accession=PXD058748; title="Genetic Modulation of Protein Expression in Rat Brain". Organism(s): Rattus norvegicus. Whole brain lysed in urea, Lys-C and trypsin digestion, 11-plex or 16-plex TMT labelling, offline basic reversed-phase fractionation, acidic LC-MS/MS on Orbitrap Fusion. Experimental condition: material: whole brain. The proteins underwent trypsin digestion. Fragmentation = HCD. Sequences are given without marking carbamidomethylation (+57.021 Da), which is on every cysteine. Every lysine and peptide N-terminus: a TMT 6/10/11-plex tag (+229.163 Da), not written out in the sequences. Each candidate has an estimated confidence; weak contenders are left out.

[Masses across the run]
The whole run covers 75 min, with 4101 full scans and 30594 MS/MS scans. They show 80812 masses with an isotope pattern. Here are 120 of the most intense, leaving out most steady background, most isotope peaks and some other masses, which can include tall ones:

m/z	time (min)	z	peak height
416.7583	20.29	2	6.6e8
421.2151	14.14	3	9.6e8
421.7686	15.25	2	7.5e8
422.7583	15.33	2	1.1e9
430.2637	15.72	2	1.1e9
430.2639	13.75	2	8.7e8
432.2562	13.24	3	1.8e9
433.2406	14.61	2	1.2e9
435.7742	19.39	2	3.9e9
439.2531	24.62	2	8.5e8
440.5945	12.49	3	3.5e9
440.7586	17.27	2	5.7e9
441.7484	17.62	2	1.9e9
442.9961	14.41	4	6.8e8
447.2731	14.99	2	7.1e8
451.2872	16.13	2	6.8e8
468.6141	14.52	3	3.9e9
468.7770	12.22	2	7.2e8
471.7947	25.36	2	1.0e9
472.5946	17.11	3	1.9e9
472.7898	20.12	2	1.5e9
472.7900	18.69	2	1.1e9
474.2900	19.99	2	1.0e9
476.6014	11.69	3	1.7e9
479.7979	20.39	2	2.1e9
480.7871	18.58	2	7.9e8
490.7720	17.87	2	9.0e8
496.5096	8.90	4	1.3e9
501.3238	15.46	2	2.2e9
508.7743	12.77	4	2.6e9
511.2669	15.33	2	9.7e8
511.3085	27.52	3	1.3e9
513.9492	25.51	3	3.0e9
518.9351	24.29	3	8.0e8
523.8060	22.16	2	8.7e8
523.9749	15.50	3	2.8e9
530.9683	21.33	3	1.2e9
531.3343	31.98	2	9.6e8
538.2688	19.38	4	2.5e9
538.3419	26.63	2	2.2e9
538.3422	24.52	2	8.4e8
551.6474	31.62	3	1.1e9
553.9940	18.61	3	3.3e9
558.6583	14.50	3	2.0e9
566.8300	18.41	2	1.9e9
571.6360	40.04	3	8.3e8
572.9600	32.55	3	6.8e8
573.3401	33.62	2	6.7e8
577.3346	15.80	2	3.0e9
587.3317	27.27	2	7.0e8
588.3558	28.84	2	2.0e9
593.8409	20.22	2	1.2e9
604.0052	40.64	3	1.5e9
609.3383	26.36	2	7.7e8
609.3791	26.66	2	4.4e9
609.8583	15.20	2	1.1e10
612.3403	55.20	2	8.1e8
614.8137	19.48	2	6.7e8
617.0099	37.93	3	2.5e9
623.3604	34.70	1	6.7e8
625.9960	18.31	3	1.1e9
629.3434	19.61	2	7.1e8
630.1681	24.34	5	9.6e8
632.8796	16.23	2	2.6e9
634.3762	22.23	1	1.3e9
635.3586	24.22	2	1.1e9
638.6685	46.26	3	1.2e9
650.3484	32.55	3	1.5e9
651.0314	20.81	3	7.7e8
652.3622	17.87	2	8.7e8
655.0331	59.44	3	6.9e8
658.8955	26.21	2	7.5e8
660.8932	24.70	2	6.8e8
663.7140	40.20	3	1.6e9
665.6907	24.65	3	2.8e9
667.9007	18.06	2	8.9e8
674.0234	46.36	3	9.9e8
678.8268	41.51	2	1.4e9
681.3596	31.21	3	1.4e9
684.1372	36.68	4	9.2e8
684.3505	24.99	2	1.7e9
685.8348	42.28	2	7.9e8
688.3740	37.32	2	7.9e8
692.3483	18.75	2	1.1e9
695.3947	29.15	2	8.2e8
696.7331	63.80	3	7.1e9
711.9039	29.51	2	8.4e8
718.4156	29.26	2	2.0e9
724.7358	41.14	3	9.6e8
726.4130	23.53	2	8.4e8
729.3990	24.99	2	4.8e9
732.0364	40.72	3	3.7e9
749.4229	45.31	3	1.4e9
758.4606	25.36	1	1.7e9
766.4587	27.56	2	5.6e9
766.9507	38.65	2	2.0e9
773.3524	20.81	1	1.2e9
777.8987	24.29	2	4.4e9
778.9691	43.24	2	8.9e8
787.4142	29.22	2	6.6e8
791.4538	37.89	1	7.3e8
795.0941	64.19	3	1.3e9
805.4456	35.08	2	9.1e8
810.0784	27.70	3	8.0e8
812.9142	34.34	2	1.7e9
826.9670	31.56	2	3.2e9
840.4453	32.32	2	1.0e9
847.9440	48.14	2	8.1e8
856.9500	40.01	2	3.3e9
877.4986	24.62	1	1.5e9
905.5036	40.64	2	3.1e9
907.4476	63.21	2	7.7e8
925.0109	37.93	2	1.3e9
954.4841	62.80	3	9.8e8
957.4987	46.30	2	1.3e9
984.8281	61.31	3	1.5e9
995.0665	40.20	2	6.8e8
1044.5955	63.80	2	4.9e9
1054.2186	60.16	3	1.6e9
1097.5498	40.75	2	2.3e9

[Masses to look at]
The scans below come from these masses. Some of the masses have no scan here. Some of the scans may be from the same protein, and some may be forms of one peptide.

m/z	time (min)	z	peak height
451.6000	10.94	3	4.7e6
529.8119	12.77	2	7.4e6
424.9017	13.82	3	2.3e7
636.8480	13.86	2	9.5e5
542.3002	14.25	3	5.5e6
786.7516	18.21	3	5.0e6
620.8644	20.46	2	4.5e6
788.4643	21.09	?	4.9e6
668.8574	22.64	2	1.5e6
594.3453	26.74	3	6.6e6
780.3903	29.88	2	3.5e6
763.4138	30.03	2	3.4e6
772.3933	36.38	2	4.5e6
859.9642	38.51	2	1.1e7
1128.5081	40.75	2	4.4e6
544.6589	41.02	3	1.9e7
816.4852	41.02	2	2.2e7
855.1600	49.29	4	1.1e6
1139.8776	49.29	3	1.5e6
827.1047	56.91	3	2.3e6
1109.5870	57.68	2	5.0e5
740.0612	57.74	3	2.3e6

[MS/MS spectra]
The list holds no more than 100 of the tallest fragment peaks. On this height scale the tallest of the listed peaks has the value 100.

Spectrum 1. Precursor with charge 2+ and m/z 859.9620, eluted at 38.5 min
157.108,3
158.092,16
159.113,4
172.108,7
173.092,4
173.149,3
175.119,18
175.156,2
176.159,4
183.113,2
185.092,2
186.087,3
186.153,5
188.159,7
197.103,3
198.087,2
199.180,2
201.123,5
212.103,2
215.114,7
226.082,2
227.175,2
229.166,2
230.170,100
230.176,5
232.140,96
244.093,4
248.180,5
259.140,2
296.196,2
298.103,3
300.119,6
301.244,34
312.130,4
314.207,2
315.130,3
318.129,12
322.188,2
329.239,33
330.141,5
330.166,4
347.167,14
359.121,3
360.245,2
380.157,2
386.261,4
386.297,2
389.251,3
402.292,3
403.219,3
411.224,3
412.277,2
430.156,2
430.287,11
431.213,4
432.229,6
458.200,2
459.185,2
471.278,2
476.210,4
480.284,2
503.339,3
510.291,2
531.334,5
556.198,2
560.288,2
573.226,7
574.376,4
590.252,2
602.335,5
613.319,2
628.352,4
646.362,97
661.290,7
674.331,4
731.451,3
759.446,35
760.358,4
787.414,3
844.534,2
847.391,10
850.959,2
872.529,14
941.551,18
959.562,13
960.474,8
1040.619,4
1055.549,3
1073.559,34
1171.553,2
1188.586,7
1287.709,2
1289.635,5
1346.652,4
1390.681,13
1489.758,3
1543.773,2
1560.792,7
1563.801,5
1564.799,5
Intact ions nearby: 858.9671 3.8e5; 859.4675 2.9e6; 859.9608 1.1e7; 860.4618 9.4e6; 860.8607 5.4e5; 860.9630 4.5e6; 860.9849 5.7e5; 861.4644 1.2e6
Peak assignments:
157.11	y1-H2O
158.09	y1-NH3
175.12	y1
183.11	internal-IS-H2O
186.09	internal-AN
199.18	internal-II-CO
201.12	internal-IS
215.11	y2-NH3
226.08	internal-NE-H2O
227.18	internal-II
230.17	whole tag
232.14	y2
244.09	internal-NE
296.20	internal-IIS-H2O
300.12	internal-TTD-H2O
301.24	a1
314.21	internal-IIS
315.13	internal-ANE
318.13	internal-TTD
329.24	b1
330.14	y3-NH3
330.17	internal-TDI
347.17	y3
359.12	internal-NED
402.29	a2
412.28	b2-H2O
430.16	internal-ANED
430.29	b2
431.21	internal-TTDI
458.20	y4-H2O
459.19	y4-NH3
476.21	y4
503.34	a3
531.33	b3
573.23	y5-NH3
590.25	y5
628.35	b4-H2O
646.36	b4
661.29	y6
731.45	a5
759.45	b5
760.36	y7
844.53	a6
847.39	y8
850.96	p-H2O++
872.53	b6
941.55	b7-H2O
959.56	b7
960.47	y9
1040.62	b8-H2O
1055.55	y10-H2O
1073.56	y10
1171.55	y11-NH3
1188.59	y11
1289.64	y12
1390.68	y13
Top hit: VTTDIISVANEDGR
Posterior probability: 99%
Alternative assignments: -
Protein: Teneurin transmembrane protein 4 (Tenm4, A0ABK0LJN5)
Apparently also in the isolation window: SDQNLQTALELTR (2+), giving y3 389.25, b2 432.23, b3 560.29, b4 674.33, b5 787.41

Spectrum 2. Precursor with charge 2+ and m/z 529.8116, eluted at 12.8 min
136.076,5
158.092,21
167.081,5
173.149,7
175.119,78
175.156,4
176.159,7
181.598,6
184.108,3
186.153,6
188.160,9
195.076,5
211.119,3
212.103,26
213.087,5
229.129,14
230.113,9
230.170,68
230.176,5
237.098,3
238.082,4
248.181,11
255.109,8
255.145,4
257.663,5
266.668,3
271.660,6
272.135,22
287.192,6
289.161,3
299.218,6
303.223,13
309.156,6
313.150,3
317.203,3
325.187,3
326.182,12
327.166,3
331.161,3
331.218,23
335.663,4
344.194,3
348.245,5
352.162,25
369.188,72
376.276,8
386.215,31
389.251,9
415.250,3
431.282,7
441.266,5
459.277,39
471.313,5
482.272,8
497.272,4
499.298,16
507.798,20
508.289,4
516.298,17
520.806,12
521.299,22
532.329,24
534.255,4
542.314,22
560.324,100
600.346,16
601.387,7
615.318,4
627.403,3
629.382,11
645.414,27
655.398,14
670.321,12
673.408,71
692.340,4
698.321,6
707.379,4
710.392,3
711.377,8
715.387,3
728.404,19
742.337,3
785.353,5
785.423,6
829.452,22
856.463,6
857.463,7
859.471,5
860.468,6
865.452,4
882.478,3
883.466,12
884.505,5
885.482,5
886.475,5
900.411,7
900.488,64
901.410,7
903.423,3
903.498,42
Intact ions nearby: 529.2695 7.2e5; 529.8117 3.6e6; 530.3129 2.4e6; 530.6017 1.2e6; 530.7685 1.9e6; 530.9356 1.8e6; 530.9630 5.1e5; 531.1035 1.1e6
Peak assignments:
158.09	y1-NH3
175.12	y1
184.11	internal-PN-CO
212.10	internal-PN
230.11	internal-QT
230.17	whole tag
272.14	y2-NH3
289.16	y2
303.22	a1
325.19	internal-LPN
331.22	b1
369.19	y3-NH3
386.22	y3
431.28	a2
441.27	b2-H2O
459.28	b2
482.27	y4-NH3
499.30	y4
520.81	p-H2O++
521.30	p-NH3++
532.33	a3
542.31	b3-H2O
560.32	b3
600.35	y5
645.41	a4
655.40	b4-H2O
673.41	b4
710.39	y6-H2O
711.38	y6-NH3
728.40	y6
884.51	b6
Top hit: TQTLPNR
Posterior probability: 99%
Alternative assignments: -
Protein: Rho GTPase activating protein 25 (Arhgap25, A0A8I6A5M6)

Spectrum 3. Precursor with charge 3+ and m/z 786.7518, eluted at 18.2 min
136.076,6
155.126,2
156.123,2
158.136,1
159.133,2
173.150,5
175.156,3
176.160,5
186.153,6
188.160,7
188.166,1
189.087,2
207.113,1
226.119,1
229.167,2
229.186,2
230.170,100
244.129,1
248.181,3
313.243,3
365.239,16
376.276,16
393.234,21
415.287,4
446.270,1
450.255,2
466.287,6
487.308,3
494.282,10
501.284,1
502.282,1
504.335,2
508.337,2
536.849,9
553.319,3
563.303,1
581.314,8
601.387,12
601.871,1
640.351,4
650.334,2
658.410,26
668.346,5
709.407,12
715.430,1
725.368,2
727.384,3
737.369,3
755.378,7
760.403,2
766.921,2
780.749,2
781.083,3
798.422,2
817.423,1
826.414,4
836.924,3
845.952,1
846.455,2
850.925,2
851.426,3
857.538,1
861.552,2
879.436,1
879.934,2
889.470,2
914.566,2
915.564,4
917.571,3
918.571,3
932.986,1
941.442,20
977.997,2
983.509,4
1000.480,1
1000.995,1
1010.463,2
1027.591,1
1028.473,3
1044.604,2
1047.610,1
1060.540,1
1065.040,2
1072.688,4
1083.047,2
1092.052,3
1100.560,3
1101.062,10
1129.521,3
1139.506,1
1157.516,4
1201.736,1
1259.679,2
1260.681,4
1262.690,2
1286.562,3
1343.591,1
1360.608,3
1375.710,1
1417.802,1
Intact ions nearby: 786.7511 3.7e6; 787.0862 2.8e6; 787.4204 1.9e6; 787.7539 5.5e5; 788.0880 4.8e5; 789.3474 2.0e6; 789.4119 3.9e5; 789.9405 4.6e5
Peak assignments:
136.08	imm(Y)
189.09	internal-TS
226.12	internal-PQ
230.17	whole tag
365.24	a1
376.28	y1
393.23	b1
415.29	internal-GK
466.29	a2
487.31	y2-NH3
494.28	b2
504.34	y2
508.34	y5++
536.85	y6++
553.32	a3
563.30	b3-H2O
581.31	b3
601.39	y3
640.35	a4
650.33	b4-H2O
658.41	y4
668.35	b4
709.41	y9++
727.38	a5
737.37	b5-H2O
755.38	b5
766.92	y10++
780.75	p-H2O+++
781.08	p-NH3+++
798.42	a6
826.41	b6
845.95	y12++
846.46	y12++ 13C
850.93	b12++
851.43	b12++ 13C
879.44	b13++
879.93	b13++ 13C
889.47	y13++
932.99	y14++
941.44	b7
983.51	y15++
1000.48	a8
1010.46	b8-H2O
1028.47	b8
1072.69	y6
1129.52	a9
1139.51	b9-H2O
1157.52	b9
1201.74	y7
1286.56	b10
1343.59	b11
1417.80	y9
Top hit: YTSSSADSEEGKGPQK
Posterior probability: 99%
Alternative assignments: -
Protein: Teneurin transmembrane protein 4 (Tenm4, A0ABK0LJN5)

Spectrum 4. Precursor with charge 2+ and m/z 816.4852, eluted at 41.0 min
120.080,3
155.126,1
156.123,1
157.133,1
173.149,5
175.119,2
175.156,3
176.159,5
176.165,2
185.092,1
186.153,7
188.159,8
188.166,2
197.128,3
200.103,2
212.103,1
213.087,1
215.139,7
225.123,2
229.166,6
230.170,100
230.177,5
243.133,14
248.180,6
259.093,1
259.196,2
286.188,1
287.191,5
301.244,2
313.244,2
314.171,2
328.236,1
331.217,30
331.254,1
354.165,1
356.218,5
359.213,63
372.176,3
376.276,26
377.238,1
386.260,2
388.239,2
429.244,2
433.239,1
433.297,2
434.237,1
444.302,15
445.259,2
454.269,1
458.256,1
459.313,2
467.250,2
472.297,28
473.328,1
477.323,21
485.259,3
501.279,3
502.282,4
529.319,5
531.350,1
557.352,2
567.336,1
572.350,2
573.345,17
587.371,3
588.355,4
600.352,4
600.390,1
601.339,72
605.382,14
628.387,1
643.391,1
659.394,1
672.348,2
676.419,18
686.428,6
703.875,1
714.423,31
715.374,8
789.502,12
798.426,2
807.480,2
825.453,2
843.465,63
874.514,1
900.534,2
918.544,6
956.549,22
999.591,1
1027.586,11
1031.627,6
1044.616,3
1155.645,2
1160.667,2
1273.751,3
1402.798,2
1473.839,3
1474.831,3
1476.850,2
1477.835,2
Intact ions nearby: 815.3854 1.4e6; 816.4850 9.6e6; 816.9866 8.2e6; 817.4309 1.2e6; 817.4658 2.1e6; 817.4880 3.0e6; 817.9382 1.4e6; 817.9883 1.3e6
Peak assignments:
200.10	internal-AQ
215.14	internal-LE-CO
225.12	internal-LE-H2O
230.17	whole tag
243.13	internal-LE
314.17	internal-ELA
331.22	a1
354.17	internal-ELE-H2O
356.22	internal-LEL
359.21	b1
372.18	internal-ELE
376.28	y1
444.30	a2
459.31	y2-H2O
472.30	b2
477.32	y2
485.26	internal-LELE
573.35	a3
587.37	y3-H2O
588.36	y3-NH3
601.34	b3
605.38	y3
659.39	y4-NH3
676.42	y4
686.43	a4
714.42	b4
789.50	y5
807.48	p-H2O++
825.45	b5-H2O
843.47	b5
900.53	y6-H2O
918.54	y6
956.55	b6
999.59	a7
1027.59	b7
1031.63	y7
1155.65	b8
1160.67	y8
1273.75	y9
Top hit: ELELELAQTK
Posterior probability: 99%
Alternative assignments: -
Protein: RAB GTPase activating protein 1 (Rabgap1, D3ZX42)

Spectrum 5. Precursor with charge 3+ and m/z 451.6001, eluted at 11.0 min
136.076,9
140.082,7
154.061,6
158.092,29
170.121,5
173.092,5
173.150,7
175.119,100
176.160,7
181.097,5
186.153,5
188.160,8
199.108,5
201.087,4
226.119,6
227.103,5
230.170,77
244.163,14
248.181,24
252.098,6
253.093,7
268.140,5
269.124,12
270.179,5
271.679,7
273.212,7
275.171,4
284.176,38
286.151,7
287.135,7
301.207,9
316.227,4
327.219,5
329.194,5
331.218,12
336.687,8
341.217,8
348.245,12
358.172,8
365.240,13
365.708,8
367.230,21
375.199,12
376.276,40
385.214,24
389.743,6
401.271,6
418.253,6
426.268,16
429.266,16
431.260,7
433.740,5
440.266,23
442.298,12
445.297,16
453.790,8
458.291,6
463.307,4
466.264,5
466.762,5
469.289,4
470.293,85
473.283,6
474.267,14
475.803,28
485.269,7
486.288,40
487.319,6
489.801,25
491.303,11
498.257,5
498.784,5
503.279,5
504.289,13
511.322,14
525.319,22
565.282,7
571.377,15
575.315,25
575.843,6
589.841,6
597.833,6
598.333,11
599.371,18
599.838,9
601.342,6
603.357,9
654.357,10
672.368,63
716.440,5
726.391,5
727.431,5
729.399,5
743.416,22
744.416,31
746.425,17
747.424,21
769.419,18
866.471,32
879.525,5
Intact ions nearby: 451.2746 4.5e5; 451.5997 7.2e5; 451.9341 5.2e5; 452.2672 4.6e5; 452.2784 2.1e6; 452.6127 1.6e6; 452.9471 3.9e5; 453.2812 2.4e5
Peak assignments:
158.09	y1-NH3
173.09	internal-AE-CO
175.12	y1
181.10	internal-PT-H2O
199.11	internal-PT
201.09	internal-AE
230.17	whole tag
244.16	b2++
284.18	b3-NH3++
286.15	y2-H2O
287.14	y2-NH3
331.22	b1
336.69	y6++
341.22	b4++
358.17	y3-NH3
375.20	y3
385.21	y7++
389.74	b5++
431.26	b6-H2O++
433.74	y8++
440.27	b6++
466.26	internal-PPTVA
470.29	b2-NH3
474.27	y4
487.32	b2
489.80	b7++
498.26	internal-PTVAE
503.28	y9-NH3++
525.32	b8++
575.32	y5
589.84	b9++
654.36	y6-H2O
672.37	y6
769.42	y7
866.47	y8
879.53	b6
Top hit: TRPPPTVAER
Posterior probability: 99%
Alternative assignments: -
Protein: BTB/POZ domain-containing protein 17 (Btbd17, A6HKJ0)

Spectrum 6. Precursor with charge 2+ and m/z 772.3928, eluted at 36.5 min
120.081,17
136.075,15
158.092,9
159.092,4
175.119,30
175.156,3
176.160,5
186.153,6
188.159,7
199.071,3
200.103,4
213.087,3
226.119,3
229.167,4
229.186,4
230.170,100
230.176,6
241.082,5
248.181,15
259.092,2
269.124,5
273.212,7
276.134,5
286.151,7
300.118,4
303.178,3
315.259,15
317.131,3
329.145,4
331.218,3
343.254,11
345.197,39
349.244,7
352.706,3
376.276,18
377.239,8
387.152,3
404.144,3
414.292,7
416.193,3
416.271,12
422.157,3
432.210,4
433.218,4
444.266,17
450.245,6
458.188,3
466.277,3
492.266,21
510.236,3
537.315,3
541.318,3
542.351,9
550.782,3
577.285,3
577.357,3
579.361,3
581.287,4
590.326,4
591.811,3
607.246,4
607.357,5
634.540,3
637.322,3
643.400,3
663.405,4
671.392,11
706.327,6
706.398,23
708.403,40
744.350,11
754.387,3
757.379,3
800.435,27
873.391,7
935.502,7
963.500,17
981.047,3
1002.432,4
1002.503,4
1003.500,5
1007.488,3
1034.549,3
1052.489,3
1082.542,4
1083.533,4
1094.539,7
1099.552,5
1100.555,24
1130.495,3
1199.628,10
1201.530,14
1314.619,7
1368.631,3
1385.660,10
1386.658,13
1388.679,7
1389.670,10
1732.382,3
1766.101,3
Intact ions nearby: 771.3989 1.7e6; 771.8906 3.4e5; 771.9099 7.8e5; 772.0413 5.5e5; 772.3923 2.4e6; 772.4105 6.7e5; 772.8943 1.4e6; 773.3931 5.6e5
Peak assignments:
120.08	imm(F)
136.08	imm(Y)
158.09	y1-NH3
175.12	y1
230.17	whole tag
286.15	y2-NH3
303.18	y2
315.26	a1
329.15	internal-AQE
343.25	b1
387.15	internal-QEE
404.14	internal-EEY-H2O
414.29	b2
422.16	internal-EEY
433.22	y3-NH3
450.25	y3
458.19	internal-AQEE
542.35	b3
581.29	y4
643.40	a4
671.39	b4
744.35	y5
800.44	b5
873.39	y6
935.50	a6
963.50	b6
1002.43	y7
1094.54	b7
1130.50	y8
1201.53	y9
Top hit: IAQEEYMFQR
Posterior probability: 99%
Alternative assignments: -
Protein: Connector enhancer of kinase suppressor of ras 2 (Cnksr2, Q9Z1T4)

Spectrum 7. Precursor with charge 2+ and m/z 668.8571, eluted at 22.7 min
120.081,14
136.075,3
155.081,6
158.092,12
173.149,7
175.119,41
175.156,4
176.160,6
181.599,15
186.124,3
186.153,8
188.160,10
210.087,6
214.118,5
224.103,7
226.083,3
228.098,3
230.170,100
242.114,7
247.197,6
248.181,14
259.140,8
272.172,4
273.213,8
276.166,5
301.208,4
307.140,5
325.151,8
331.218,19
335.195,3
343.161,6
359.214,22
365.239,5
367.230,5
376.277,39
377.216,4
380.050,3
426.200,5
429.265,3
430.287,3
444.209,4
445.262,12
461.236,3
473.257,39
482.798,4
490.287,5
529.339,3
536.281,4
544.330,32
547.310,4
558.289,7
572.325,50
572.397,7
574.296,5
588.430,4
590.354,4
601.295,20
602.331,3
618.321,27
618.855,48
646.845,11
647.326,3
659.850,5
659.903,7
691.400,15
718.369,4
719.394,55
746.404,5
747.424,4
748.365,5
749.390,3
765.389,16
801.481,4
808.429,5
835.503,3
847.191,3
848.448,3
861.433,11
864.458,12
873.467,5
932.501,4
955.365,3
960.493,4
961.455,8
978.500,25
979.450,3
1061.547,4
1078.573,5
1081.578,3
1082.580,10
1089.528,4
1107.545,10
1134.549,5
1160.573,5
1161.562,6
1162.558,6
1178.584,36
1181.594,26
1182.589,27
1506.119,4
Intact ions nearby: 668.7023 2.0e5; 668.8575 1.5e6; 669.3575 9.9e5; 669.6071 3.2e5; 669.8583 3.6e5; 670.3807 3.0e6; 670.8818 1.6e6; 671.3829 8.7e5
Peak assignments:
120.08	imm(F)
155.08	internal-PG
158.09	y1-NH3
175.12	y1
186.12	internal-NV-CO
214.12	internal-NV
224.10	internal-PGS-H2O
230.17	whole tag
242.11	internal-PGS
259.14	y2-NH3
276.17	y2
331.22	a1
343.16	internal-PGST
359.21	b1
377.22	y3
444.21	internal-PGSTT
445.26	a2
473.26	b2
544.33	a3
572.33	b3
601.30	y6-NH3
618.32	y6
659.85	p-H2O++
691.40	a4
719.39	b4
748.37	y7-NH3
765.39	y7
864.46	y8
873.47	b6
932.50	a7
960.49	b7
978.50	y9
1061.55	b8
Top hit: ENVFPGSTTR
Posterior probability: 99%
Alternative assignments: -
Protein: Protein kinase C gamma type (Prkcg, P63319)

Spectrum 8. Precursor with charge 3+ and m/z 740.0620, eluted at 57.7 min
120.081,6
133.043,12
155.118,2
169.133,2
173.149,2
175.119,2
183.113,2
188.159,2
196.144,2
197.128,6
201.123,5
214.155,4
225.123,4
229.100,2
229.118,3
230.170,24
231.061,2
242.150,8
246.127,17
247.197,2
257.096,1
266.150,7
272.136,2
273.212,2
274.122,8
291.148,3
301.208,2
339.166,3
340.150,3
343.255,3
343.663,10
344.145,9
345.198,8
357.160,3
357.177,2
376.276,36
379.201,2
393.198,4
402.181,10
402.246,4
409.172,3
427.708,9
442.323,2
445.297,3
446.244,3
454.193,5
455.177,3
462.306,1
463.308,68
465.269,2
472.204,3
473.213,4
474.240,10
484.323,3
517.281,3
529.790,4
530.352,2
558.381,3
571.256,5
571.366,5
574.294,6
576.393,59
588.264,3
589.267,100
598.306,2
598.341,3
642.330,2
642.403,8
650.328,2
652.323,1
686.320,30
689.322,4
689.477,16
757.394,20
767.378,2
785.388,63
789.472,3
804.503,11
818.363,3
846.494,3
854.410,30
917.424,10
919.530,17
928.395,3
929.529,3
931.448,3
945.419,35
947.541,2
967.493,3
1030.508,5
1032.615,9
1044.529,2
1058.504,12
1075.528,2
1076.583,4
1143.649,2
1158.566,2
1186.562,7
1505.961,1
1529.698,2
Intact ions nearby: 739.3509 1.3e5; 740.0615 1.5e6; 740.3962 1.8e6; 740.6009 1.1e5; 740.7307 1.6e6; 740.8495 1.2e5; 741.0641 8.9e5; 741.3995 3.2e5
Peak assignments:
133.04	imm(C(cam))
169.13	internal-PV-CO
183.11	internal-LS-H2O
197.13	internal-PV
201.12	internal-LS
214.16	internal-LQ-CO
229.12	internal-LD
230.17	whole tag
231.06	internal-DD
242.15	internal-LQ
246.13	internal-CL-CO
274.12	internal-CL
344.15	internal-LDD
345.20	b1
357.16	internal-PVC
357.18	internal-QLD
376.28	y1
402.18	internal-CLQ
445.30	y2-H2O
446.24	a2
463.31	y2
472.20	internal-QLDD
474.24	b2
558.38	y3-H2O
571.26	b3-H2O
576.39	y3
589.27	b3
598.31	internal-PVCLQ
686.32	b4
689.48	y4
757.39	a5
767.38	b5-H2O
785.39	b5
804.50	y5
917.42	a6
919.53	y6
945.42	b6
1030.51	a7
1032.62	y7
1058.50	b7
1143.65	y8-NH3
1158.57	a8
1186.56	b8
1529.70	b11
Top hit: DEDPVCLQLDDILSK
Posterior probability: 99%
Alternative assignments: -
Protein: Thioredoxin-like protein (Txnl4b, F7FL88)

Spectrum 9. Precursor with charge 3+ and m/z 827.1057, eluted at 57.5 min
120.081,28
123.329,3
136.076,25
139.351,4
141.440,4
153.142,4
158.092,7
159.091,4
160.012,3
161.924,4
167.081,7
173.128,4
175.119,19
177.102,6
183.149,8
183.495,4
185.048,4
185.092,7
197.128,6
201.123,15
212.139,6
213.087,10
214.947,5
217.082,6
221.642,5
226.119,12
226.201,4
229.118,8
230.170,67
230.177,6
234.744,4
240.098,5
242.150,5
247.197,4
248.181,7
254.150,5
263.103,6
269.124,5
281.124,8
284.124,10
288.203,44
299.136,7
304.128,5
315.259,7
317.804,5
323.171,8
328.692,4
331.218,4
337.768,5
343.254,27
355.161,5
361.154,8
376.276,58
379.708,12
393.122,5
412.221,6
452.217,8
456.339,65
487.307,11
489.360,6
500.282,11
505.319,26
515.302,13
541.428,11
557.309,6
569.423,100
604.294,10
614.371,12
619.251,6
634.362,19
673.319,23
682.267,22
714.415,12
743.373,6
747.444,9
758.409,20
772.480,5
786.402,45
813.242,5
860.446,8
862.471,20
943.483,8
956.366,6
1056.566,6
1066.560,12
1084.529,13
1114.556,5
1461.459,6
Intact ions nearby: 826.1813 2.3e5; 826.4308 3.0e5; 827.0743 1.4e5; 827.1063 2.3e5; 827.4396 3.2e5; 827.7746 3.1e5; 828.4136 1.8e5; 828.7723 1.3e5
Peak assignments:
120.08	imm(F)
136.08	imm(Y)
230.17	whole tag
315.26	a1
323.17	internal-PPQ
343.25	b1
355.16	internal-PQE
376.28	y1
452.22	internal-PPQE
456.34	b2
487.31	y2-H2O
505.32	y2
541.43	a3
569.42	b3
634.36	y3
682.27	internal-PPQEDD
747.44	y4
862.47	y5
1066.56	y7
Top hit: LLIPPQEDDYGFDLEEK
Posterior probability: 99%
Alternative assignments: -
Protein: Phosphatidylinositol 3,4,5-trisphosphate-dependent Rac exchanger 1 protein (Prex1, A0A8I6GLR6)

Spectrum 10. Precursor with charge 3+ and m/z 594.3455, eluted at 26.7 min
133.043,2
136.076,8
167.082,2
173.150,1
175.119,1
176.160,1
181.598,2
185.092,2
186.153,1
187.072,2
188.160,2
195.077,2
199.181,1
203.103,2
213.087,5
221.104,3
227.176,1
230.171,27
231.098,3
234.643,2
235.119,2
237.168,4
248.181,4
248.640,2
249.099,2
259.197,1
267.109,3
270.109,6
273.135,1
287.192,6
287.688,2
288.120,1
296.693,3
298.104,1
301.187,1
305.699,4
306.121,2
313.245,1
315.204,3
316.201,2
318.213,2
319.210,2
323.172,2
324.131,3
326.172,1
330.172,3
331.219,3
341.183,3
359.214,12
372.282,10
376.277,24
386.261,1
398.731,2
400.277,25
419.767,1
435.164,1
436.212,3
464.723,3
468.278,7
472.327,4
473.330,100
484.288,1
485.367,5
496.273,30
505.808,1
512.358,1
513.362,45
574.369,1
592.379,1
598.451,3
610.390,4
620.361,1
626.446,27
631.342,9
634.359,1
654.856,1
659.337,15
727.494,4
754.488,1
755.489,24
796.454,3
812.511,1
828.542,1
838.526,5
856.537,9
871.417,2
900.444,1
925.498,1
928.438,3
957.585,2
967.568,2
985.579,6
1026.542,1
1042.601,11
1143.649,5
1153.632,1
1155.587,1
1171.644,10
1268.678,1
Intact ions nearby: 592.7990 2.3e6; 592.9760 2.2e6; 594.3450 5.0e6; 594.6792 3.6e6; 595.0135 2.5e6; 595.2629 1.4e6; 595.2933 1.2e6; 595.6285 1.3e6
Peak assignments:
187.07	internal-EG
199.18	internal-II-CO
203.10	internal-ET-CO
213.09	internal-ET-H2O
227.18	internal-II
230.17	whole tag
231.10	internal-ET
235.12	internal-HP
237.17	y2++
249.10	internal-EH-H2O
259.20	a1
267.11	internal-EH
270.11	internal-TEG-H2O
287.19	b1
288.12	internal-TEG
305.70	y3++
306.12	internal-GEH-H2O
324.13	internal-GEH
372.28	a2
376.28	y1
398.73	y5++
400.28	b2
473.33	y2
485.37	a3
513.36	b3
592.38	y3-H2O
598.45	a4
610.39	y3
626.45	b4
654.86	b10++
727.49	a5
755.49	b5
796.45	y5
828.54	a6
838.53	b6-H2O
856.54	b6
925.50	y6
957.59	a7
967.57	b7-H2O
985.58	b7
1026.54	y7
1042.60	b8
1143.65	a9
1153.63	b9-H2O
1155.59	y8
1171.64	b9
1268.68	y9
Top hit: GIIIETEGEHPK
Posterior probability: 99%
Alternative assignments: -
Protein: Sodium/calcium exchanger 3 (Slc8a3, P70549)

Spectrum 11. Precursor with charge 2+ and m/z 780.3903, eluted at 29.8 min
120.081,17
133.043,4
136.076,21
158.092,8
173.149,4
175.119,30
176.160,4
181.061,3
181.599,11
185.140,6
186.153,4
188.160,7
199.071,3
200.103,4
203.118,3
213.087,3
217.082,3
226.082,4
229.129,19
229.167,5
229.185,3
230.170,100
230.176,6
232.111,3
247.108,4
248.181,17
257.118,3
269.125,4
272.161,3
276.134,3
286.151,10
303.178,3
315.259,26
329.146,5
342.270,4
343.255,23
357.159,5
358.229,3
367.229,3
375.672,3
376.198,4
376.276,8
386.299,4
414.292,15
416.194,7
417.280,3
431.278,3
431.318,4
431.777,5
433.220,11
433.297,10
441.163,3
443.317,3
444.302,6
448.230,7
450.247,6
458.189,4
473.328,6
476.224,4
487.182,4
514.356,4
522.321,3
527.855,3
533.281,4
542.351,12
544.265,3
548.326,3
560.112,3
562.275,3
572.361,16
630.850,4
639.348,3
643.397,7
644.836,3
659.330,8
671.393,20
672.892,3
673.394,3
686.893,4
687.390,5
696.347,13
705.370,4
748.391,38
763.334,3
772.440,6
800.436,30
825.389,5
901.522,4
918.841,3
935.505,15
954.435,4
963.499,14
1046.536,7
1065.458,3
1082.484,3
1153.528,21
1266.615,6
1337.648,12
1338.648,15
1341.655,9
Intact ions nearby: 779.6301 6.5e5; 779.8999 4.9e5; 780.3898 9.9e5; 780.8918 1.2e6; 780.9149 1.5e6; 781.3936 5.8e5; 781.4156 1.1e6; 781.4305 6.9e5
Compared with scan 6, this peptide measures about 16.00 Da heavier. Shared peaks include that scan's b2, b3, b4, b5, b6, y1, y2 and y3.
Peak assignments:
120.08	imm(F)
136.08	imm(Y)
158.09	y1-NH3
175.12	y1
230.17	whole tag
286.15	y2-NH3
303.18	y2
315.26	a1
329.15	internal-AQE
343.26	b1
386.30	a2
414.29	b2
433.22	y3-NH3
450.25	y3
458.19	internal-AQEE
514.36	a3
533.28	y4-CH4SO
542.35	b3
643.40	a4
671.39	b4
696.35	y5-CH4SO
748.39	p-CH4SO++
772.44	a5
800.44	b5
825.39	y6-CH4SO
935.51	a6
954.44	y7-CH4SO
963.50	b6
1046.54	b7-CH4SO
1082.48	y8-CH4SO
1153.53	y9-CH4SO
Top hit: IAQEEYM(ox)FQR
Posterior probability: 99%
Alternative assignments: -
Protein: Connector enhancer of kinase suppressor of ras 2 (Cnksr2, Q9Z1T4)

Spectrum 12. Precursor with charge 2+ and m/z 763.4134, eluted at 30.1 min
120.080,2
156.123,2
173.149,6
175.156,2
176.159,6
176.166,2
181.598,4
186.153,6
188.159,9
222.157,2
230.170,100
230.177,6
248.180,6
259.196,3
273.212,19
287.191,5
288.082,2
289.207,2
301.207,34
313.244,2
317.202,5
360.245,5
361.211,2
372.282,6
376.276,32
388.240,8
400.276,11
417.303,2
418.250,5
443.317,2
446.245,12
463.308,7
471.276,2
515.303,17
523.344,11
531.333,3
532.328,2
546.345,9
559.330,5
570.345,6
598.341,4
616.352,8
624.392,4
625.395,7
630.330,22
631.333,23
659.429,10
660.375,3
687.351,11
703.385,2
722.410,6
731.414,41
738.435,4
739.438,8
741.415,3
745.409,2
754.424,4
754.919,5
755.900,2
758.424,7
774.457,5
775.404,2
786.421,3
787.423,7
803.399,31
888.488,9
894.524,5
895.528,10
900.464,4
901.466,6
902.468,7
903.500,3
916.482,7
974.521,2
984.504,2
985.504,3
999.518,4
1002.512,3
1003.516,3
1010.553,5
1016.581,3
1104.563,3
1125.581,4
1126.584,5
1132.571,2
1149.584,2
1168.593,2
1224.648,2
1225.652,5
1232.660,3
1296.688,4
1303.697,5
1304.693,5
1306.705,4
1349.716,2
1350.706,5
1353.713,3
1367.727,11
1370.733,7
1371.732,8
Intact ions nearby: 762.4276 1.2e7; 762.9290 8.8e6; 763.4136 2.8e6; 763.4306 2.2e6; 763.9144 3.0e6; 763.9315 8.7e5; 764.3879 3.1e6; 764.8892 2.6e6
Peak assignments:
230.17	whole tag
289.21	a1
317.20	b1
376.28	y1
418.25	a2
446.25	b2
463.31	y2
531.33	a3
546.35	y3-CH4SO
559.33	b3
659.43	y4-CH4SO
731.41	p-CH4SO++
774.46	y5-CH4SO
775.40	a5
803.40	b5
888.49	a6
903.50	y6-CH4SO
916.48	b6
999.52	b7-CH4SO
1016.58	y7-CH4SO
Top hit: SELEDIM(ox)SK
Posterior probability: 90%
Alternative assignments: -
Protein: Phosphatidylinositol 3,4,5-trisphosphate-dependent Rac exchanger 1 protein (Prex1, A0A8I6GLR6)
Apparently also in the isolation window: AVDDGVNTFK (2+), giving b2 400.28, b3 515.30, y2 523.34, y3 624.39, b4 630.33, b5 687.35, y4 738.44, b6 786.42, y6 894.52, b7 900.46

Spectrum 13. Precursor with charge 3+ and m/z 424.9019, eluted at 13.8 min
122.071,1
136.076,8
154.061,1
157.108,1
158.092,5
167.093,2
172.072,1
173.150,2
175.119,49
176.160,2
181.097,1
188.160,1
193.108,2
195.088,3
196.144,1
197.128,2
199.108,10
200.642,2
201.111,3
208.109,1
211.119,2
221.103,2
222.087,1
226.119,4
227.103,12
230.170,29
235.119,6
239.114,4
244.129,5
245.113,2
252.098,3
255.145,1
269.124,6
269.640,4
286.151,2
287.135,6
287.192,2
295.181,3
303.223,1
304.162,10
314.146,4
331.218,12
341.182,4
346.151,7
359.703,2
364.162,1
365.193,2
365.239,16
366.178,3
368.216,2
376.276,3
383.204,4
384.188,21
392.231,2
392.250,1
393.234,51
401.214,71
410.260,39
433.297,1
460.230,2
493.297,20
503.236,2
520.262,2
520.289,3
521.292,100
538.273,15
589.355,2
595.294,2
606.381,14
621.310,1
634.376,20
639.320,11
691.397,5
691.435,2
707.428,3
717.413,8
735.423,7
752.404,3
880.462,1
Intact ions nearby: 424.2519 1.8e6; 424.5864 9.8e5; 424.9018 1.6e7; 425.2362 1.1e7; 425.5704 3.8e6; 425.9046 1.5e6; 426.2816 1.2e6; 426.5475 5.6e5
Peak assignments:
136.08	imm(Y)
157.11	y1-H2O
158.09	y1-NH3
175.12	y1
199.11	internal-PE-CO
201.11	y3++
211.12	internal-TH-CO
221.10	internal-TH-H2O
227.10	internal-PE
230.17	whole tag
235.12	internal-HP
239.11	internal-TH
269.64	y4++
286.15	y2-H2O
287.14	y2-NH3
304.16	y2
346.15	internal-HPE-H2O
364.16	internal-HPE
365.24	a1
383.20	y3-H2O
384.19	y3-NH3
393.23	b1
401.21	y3
493.30	a2
520.26	y4-H2O
521.29	b2
538.27	y4
606.38	a3
621.31	y5-H2O
634.38	b3
639.32	y5
707.43	a4
717.41	b4-H2O
735.42	b4
752.40	y6
880.46	y7
Top hit: YQITHPER
Posterior probability: 99%
Alternative assignments: -
Protein: Mannose-1-phosphate guanylyltransferase regulatory subunit alpha (Gmppa, Q5XIC1)

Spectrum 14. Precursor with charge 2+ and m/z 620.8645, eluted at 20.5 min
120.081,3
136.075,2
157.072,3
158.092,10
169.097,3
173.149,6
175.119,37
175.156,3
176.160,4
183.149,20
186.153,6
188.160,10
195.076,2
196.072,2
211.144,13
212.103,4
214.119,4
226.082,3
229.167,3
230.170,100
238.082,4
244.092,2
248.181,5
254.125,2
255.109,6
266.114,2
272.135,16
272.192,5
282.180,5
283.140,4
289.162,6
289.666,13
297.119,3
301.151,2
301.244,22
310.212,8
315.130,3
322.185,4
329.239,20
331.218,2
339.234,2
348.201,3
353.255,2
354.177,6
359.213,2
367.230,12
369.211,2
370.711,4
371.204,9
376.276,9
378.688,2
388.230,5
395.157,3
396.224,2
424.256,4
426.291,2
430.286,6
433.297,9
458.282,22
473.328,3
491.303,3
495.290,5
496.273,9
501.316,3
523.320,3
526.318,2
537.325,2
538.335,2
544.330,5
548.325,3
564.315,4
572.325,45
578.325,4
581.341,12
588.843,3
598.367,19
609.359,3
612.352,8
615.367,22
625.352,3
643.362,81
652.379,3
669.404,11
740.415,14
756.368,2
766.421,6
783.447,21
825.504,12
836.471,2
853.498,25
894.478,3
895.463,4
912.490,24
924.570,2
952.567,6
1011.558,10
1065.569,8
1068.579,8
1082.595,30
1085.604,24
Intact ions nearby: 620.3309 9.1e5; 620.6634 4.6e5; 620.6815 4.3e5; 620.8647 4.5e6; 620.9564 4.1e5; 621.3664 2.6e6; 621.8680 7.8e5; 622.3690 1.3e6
Peak assignments:
158.09	y1-NH3
169.10	internal-AP
175.12	y1
183.15	internal-PI-CO
211.14	internal-PI
214.12	internal-VN
226.08	internal-EN-H2O
230.17	whole tag
244.09	internal-EN
272.14	y2-NH3
282.18	internal-API
283.14	internal-NAP
289.16	y2
297.12	internal-ENA-H2O
301.24	a1
310.21	internal-PIV
315.13	internal-ENA
329.24	b1
371.20	y3-NH3
388.23	y3
396.22	internal-NAPI
424.26	internal-PIVN
430.29	a2
458.28	b2
501.32	y4
544.33	a3
572.33	b3
581.34	y5-NH3
598.37	y5
612.35	p-NH3++
615.37	a4
625.35	b4-H2O
643.36	b4
652.38	y6-NH3
669.40	y6
740.42	b5
766.42	y7-NH3
783.45	y7
825.50	a6
836.47	b6-NH3
853.50	b6
894.48	y8-H2O
895.46	y8-NH3
912.49	y8
924.57	a7
952.57	b7
Top hit: VENAPIVNR
Posterior probability: 99%
Alternative assignments: -
Protein: F-box protein 38 (Fbxo38, D3ZIK8)

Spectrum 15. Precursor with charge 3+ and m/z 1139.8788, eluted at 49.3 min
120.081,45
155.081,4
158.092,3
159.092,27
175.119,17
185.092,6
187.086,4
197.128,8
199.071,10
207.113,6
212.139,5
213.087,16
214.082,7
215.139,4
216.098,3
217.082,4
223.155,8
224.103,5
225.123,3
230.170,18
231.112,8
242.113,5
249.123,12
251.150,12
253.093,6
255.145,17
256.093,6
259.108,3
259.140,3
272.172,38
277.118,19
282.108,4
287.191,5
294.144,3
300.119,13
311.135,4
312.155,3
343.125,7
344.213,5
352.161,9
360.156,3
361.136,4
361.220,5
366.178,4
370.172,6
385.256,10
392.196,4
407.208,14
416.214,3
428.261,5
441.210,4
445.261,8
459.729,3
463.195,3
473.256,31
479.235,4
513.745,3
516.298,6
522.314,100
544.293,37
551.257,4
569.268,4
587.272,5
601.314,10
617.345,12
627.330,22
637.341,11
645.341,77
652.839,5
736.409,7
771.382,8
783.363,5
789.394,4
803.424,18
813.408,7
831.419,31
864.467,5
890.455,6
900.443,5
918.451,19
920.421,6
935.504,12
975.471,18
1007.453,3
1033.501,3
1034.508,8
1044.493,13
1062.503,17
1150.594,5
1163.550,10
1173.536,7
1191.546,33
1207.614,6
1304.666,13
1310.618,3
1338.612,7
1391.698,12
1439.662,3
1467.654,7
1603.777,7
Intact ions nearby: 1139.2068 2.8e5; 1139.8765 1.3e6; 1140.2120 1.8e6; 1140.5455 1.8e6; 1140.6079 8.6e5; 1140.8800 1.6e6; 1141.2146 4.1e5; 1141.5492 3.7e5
Peak assignments:
120.08	imm(F)
155.08	internal-PG
158.09	y1-NH3
159.09	imm(W)
175.12	y1
185.09	internal-SP
199.07	internal-SE-H2O
213.09	internal-PD
216.10	internal-SQ
217.08	internal-SE
223.16	internal-HL-CO
224.10	internal-SPG-H2O
230.17	whole tag
242.11	internal-SPG
249.12	internal-EF-CO
251.15	internal-HL
253.09	internal-DH
255.15	y2-NH3
259.11	internal-EF-H2O
272.17	y2
277.12	internal-EF
282.11	internal-PDS-H2O
287.19	b1
300.12	internal-PDS
344.21	b2
352.16	internal-VDH
360.16	internal-FPD
361.14	internal-SGSE
366.18	internal-DHL
370.17	internal-PGSQ
385.26	y3
441.21	internal-PGSQA
445.26	a3
473.26	b3
516.30	a4
522.31	y4
544.29	b4
569.27	internal-PGSQAQ
617.35	a5
627.33	b5-H2O
637.34	y5
645.34	b5
652.84	y12++
736.41	y6
803.42	a6
813.41	b6-H2O
831.42	b6
864.47	y7
890.46	a7
900.44	b7-H2O
918.45	b7
935.50	y8
975.47	b8
1034.51	a9
1044.49	b9-H2O
1062.50	b9
1150.59	y10
1163.55	a10
1173.54	b10-H2O
1191.55	b10
1207.61	y11
1304.67	y12
1310.62	a11
1338.61	b11
1391.70	y13
1439.66	a12
1467.65	b12
1603.78	y15
Top hit: GGEATWSGSEFEISFPDSPGSQAQVDHLPR
Posterior probability: 99%
Alternative assignments: -
Protein: Golgi reassembly-stacking protein 1 (Gorasp1, O35254)

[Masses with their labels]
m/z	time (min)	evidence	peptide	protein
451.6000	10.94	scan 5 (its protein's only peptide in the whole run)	TRPPPTVAER	Btbd17 (rests on one peptide)
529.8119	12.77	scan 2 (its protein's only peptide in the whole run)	TQTLPNR	Arhgap25 (rests on one peptide)
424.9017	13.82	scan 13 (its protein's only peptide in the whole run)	YQITHPER	Gmppa (rests on one peptide)
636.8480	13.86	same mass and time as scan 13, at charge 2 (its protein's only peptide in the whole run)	YQITHPER	Gmppa (rests on one peptide)
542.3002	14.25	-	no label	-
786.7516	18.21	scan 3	YTSSSADSEEGKGPQK	Tenm4
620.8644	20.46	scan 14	VENAPIVNR	Fbxo38
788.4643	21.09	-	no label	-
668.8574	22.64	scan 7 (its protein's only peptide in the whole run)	ENVFPGSTTR	Prkcg (rests on one peptide)
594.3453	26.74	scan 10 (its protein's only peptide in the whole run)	GIIIETEGEHPK	Slc8a3 (rests on one peptide)
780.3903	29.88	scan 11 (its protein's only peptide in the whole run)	IAQEEYM(ox)FQR	Cnksr2 (rests on one peptide)
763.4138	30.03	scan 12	SELEDIM(ox)SK	Prex1
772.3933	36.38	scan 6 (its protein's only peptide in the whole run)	IAQEEYMFQR	Cnksr2 (rests on one peptide)
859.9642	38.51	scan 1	VTTDIISVANEDGR	Tenm4
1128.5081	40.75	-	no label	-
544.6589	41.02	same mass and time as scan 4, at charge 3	ELELELAQTK	Rabgap1
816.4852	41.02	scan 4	ELELELAQTK	Rabgap1
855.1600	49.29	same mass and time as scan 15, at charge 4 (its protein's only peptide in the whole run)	GGEATWSGSEFEISFPDSPGSQAQVDHLPR	Gorasp1 (rests on one peptide)
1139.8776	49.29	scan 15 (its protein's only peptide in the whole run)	GGEATWSGSEFEISFPDSPGSQAQVDHLPR	Gorasp1 (rests on one peptide)
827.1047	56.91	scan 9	LLIPPQEDDYGFDLEEK	Prex1
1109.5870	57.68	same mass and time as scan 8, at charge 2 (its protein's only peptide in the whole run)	DEDPVCLQLDDILSK	Txnl4b (rests on one peptide)
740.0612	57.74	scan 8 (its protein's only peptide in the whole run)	DEDPVCLQLDDILSK	Txnl4b (rests on one peptide)

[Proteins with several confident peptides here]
- Scans 1 and 3: 2 peptides of Teneurin transmembrane protein 4 (Tenm4, A0ABK0LJN5). These scans cover residues 47-62 and 2674-2687 of its 2864 residues.
- Scans 9 and 12: 2 peptides of Phosphatidylinositol 3,4,5-trisphosphate-dependent Rac exchanger 1 protein (Prex1, A0A8I6GLR6). These scans cover residues 500-508 and 621-637 of its 1646 residues.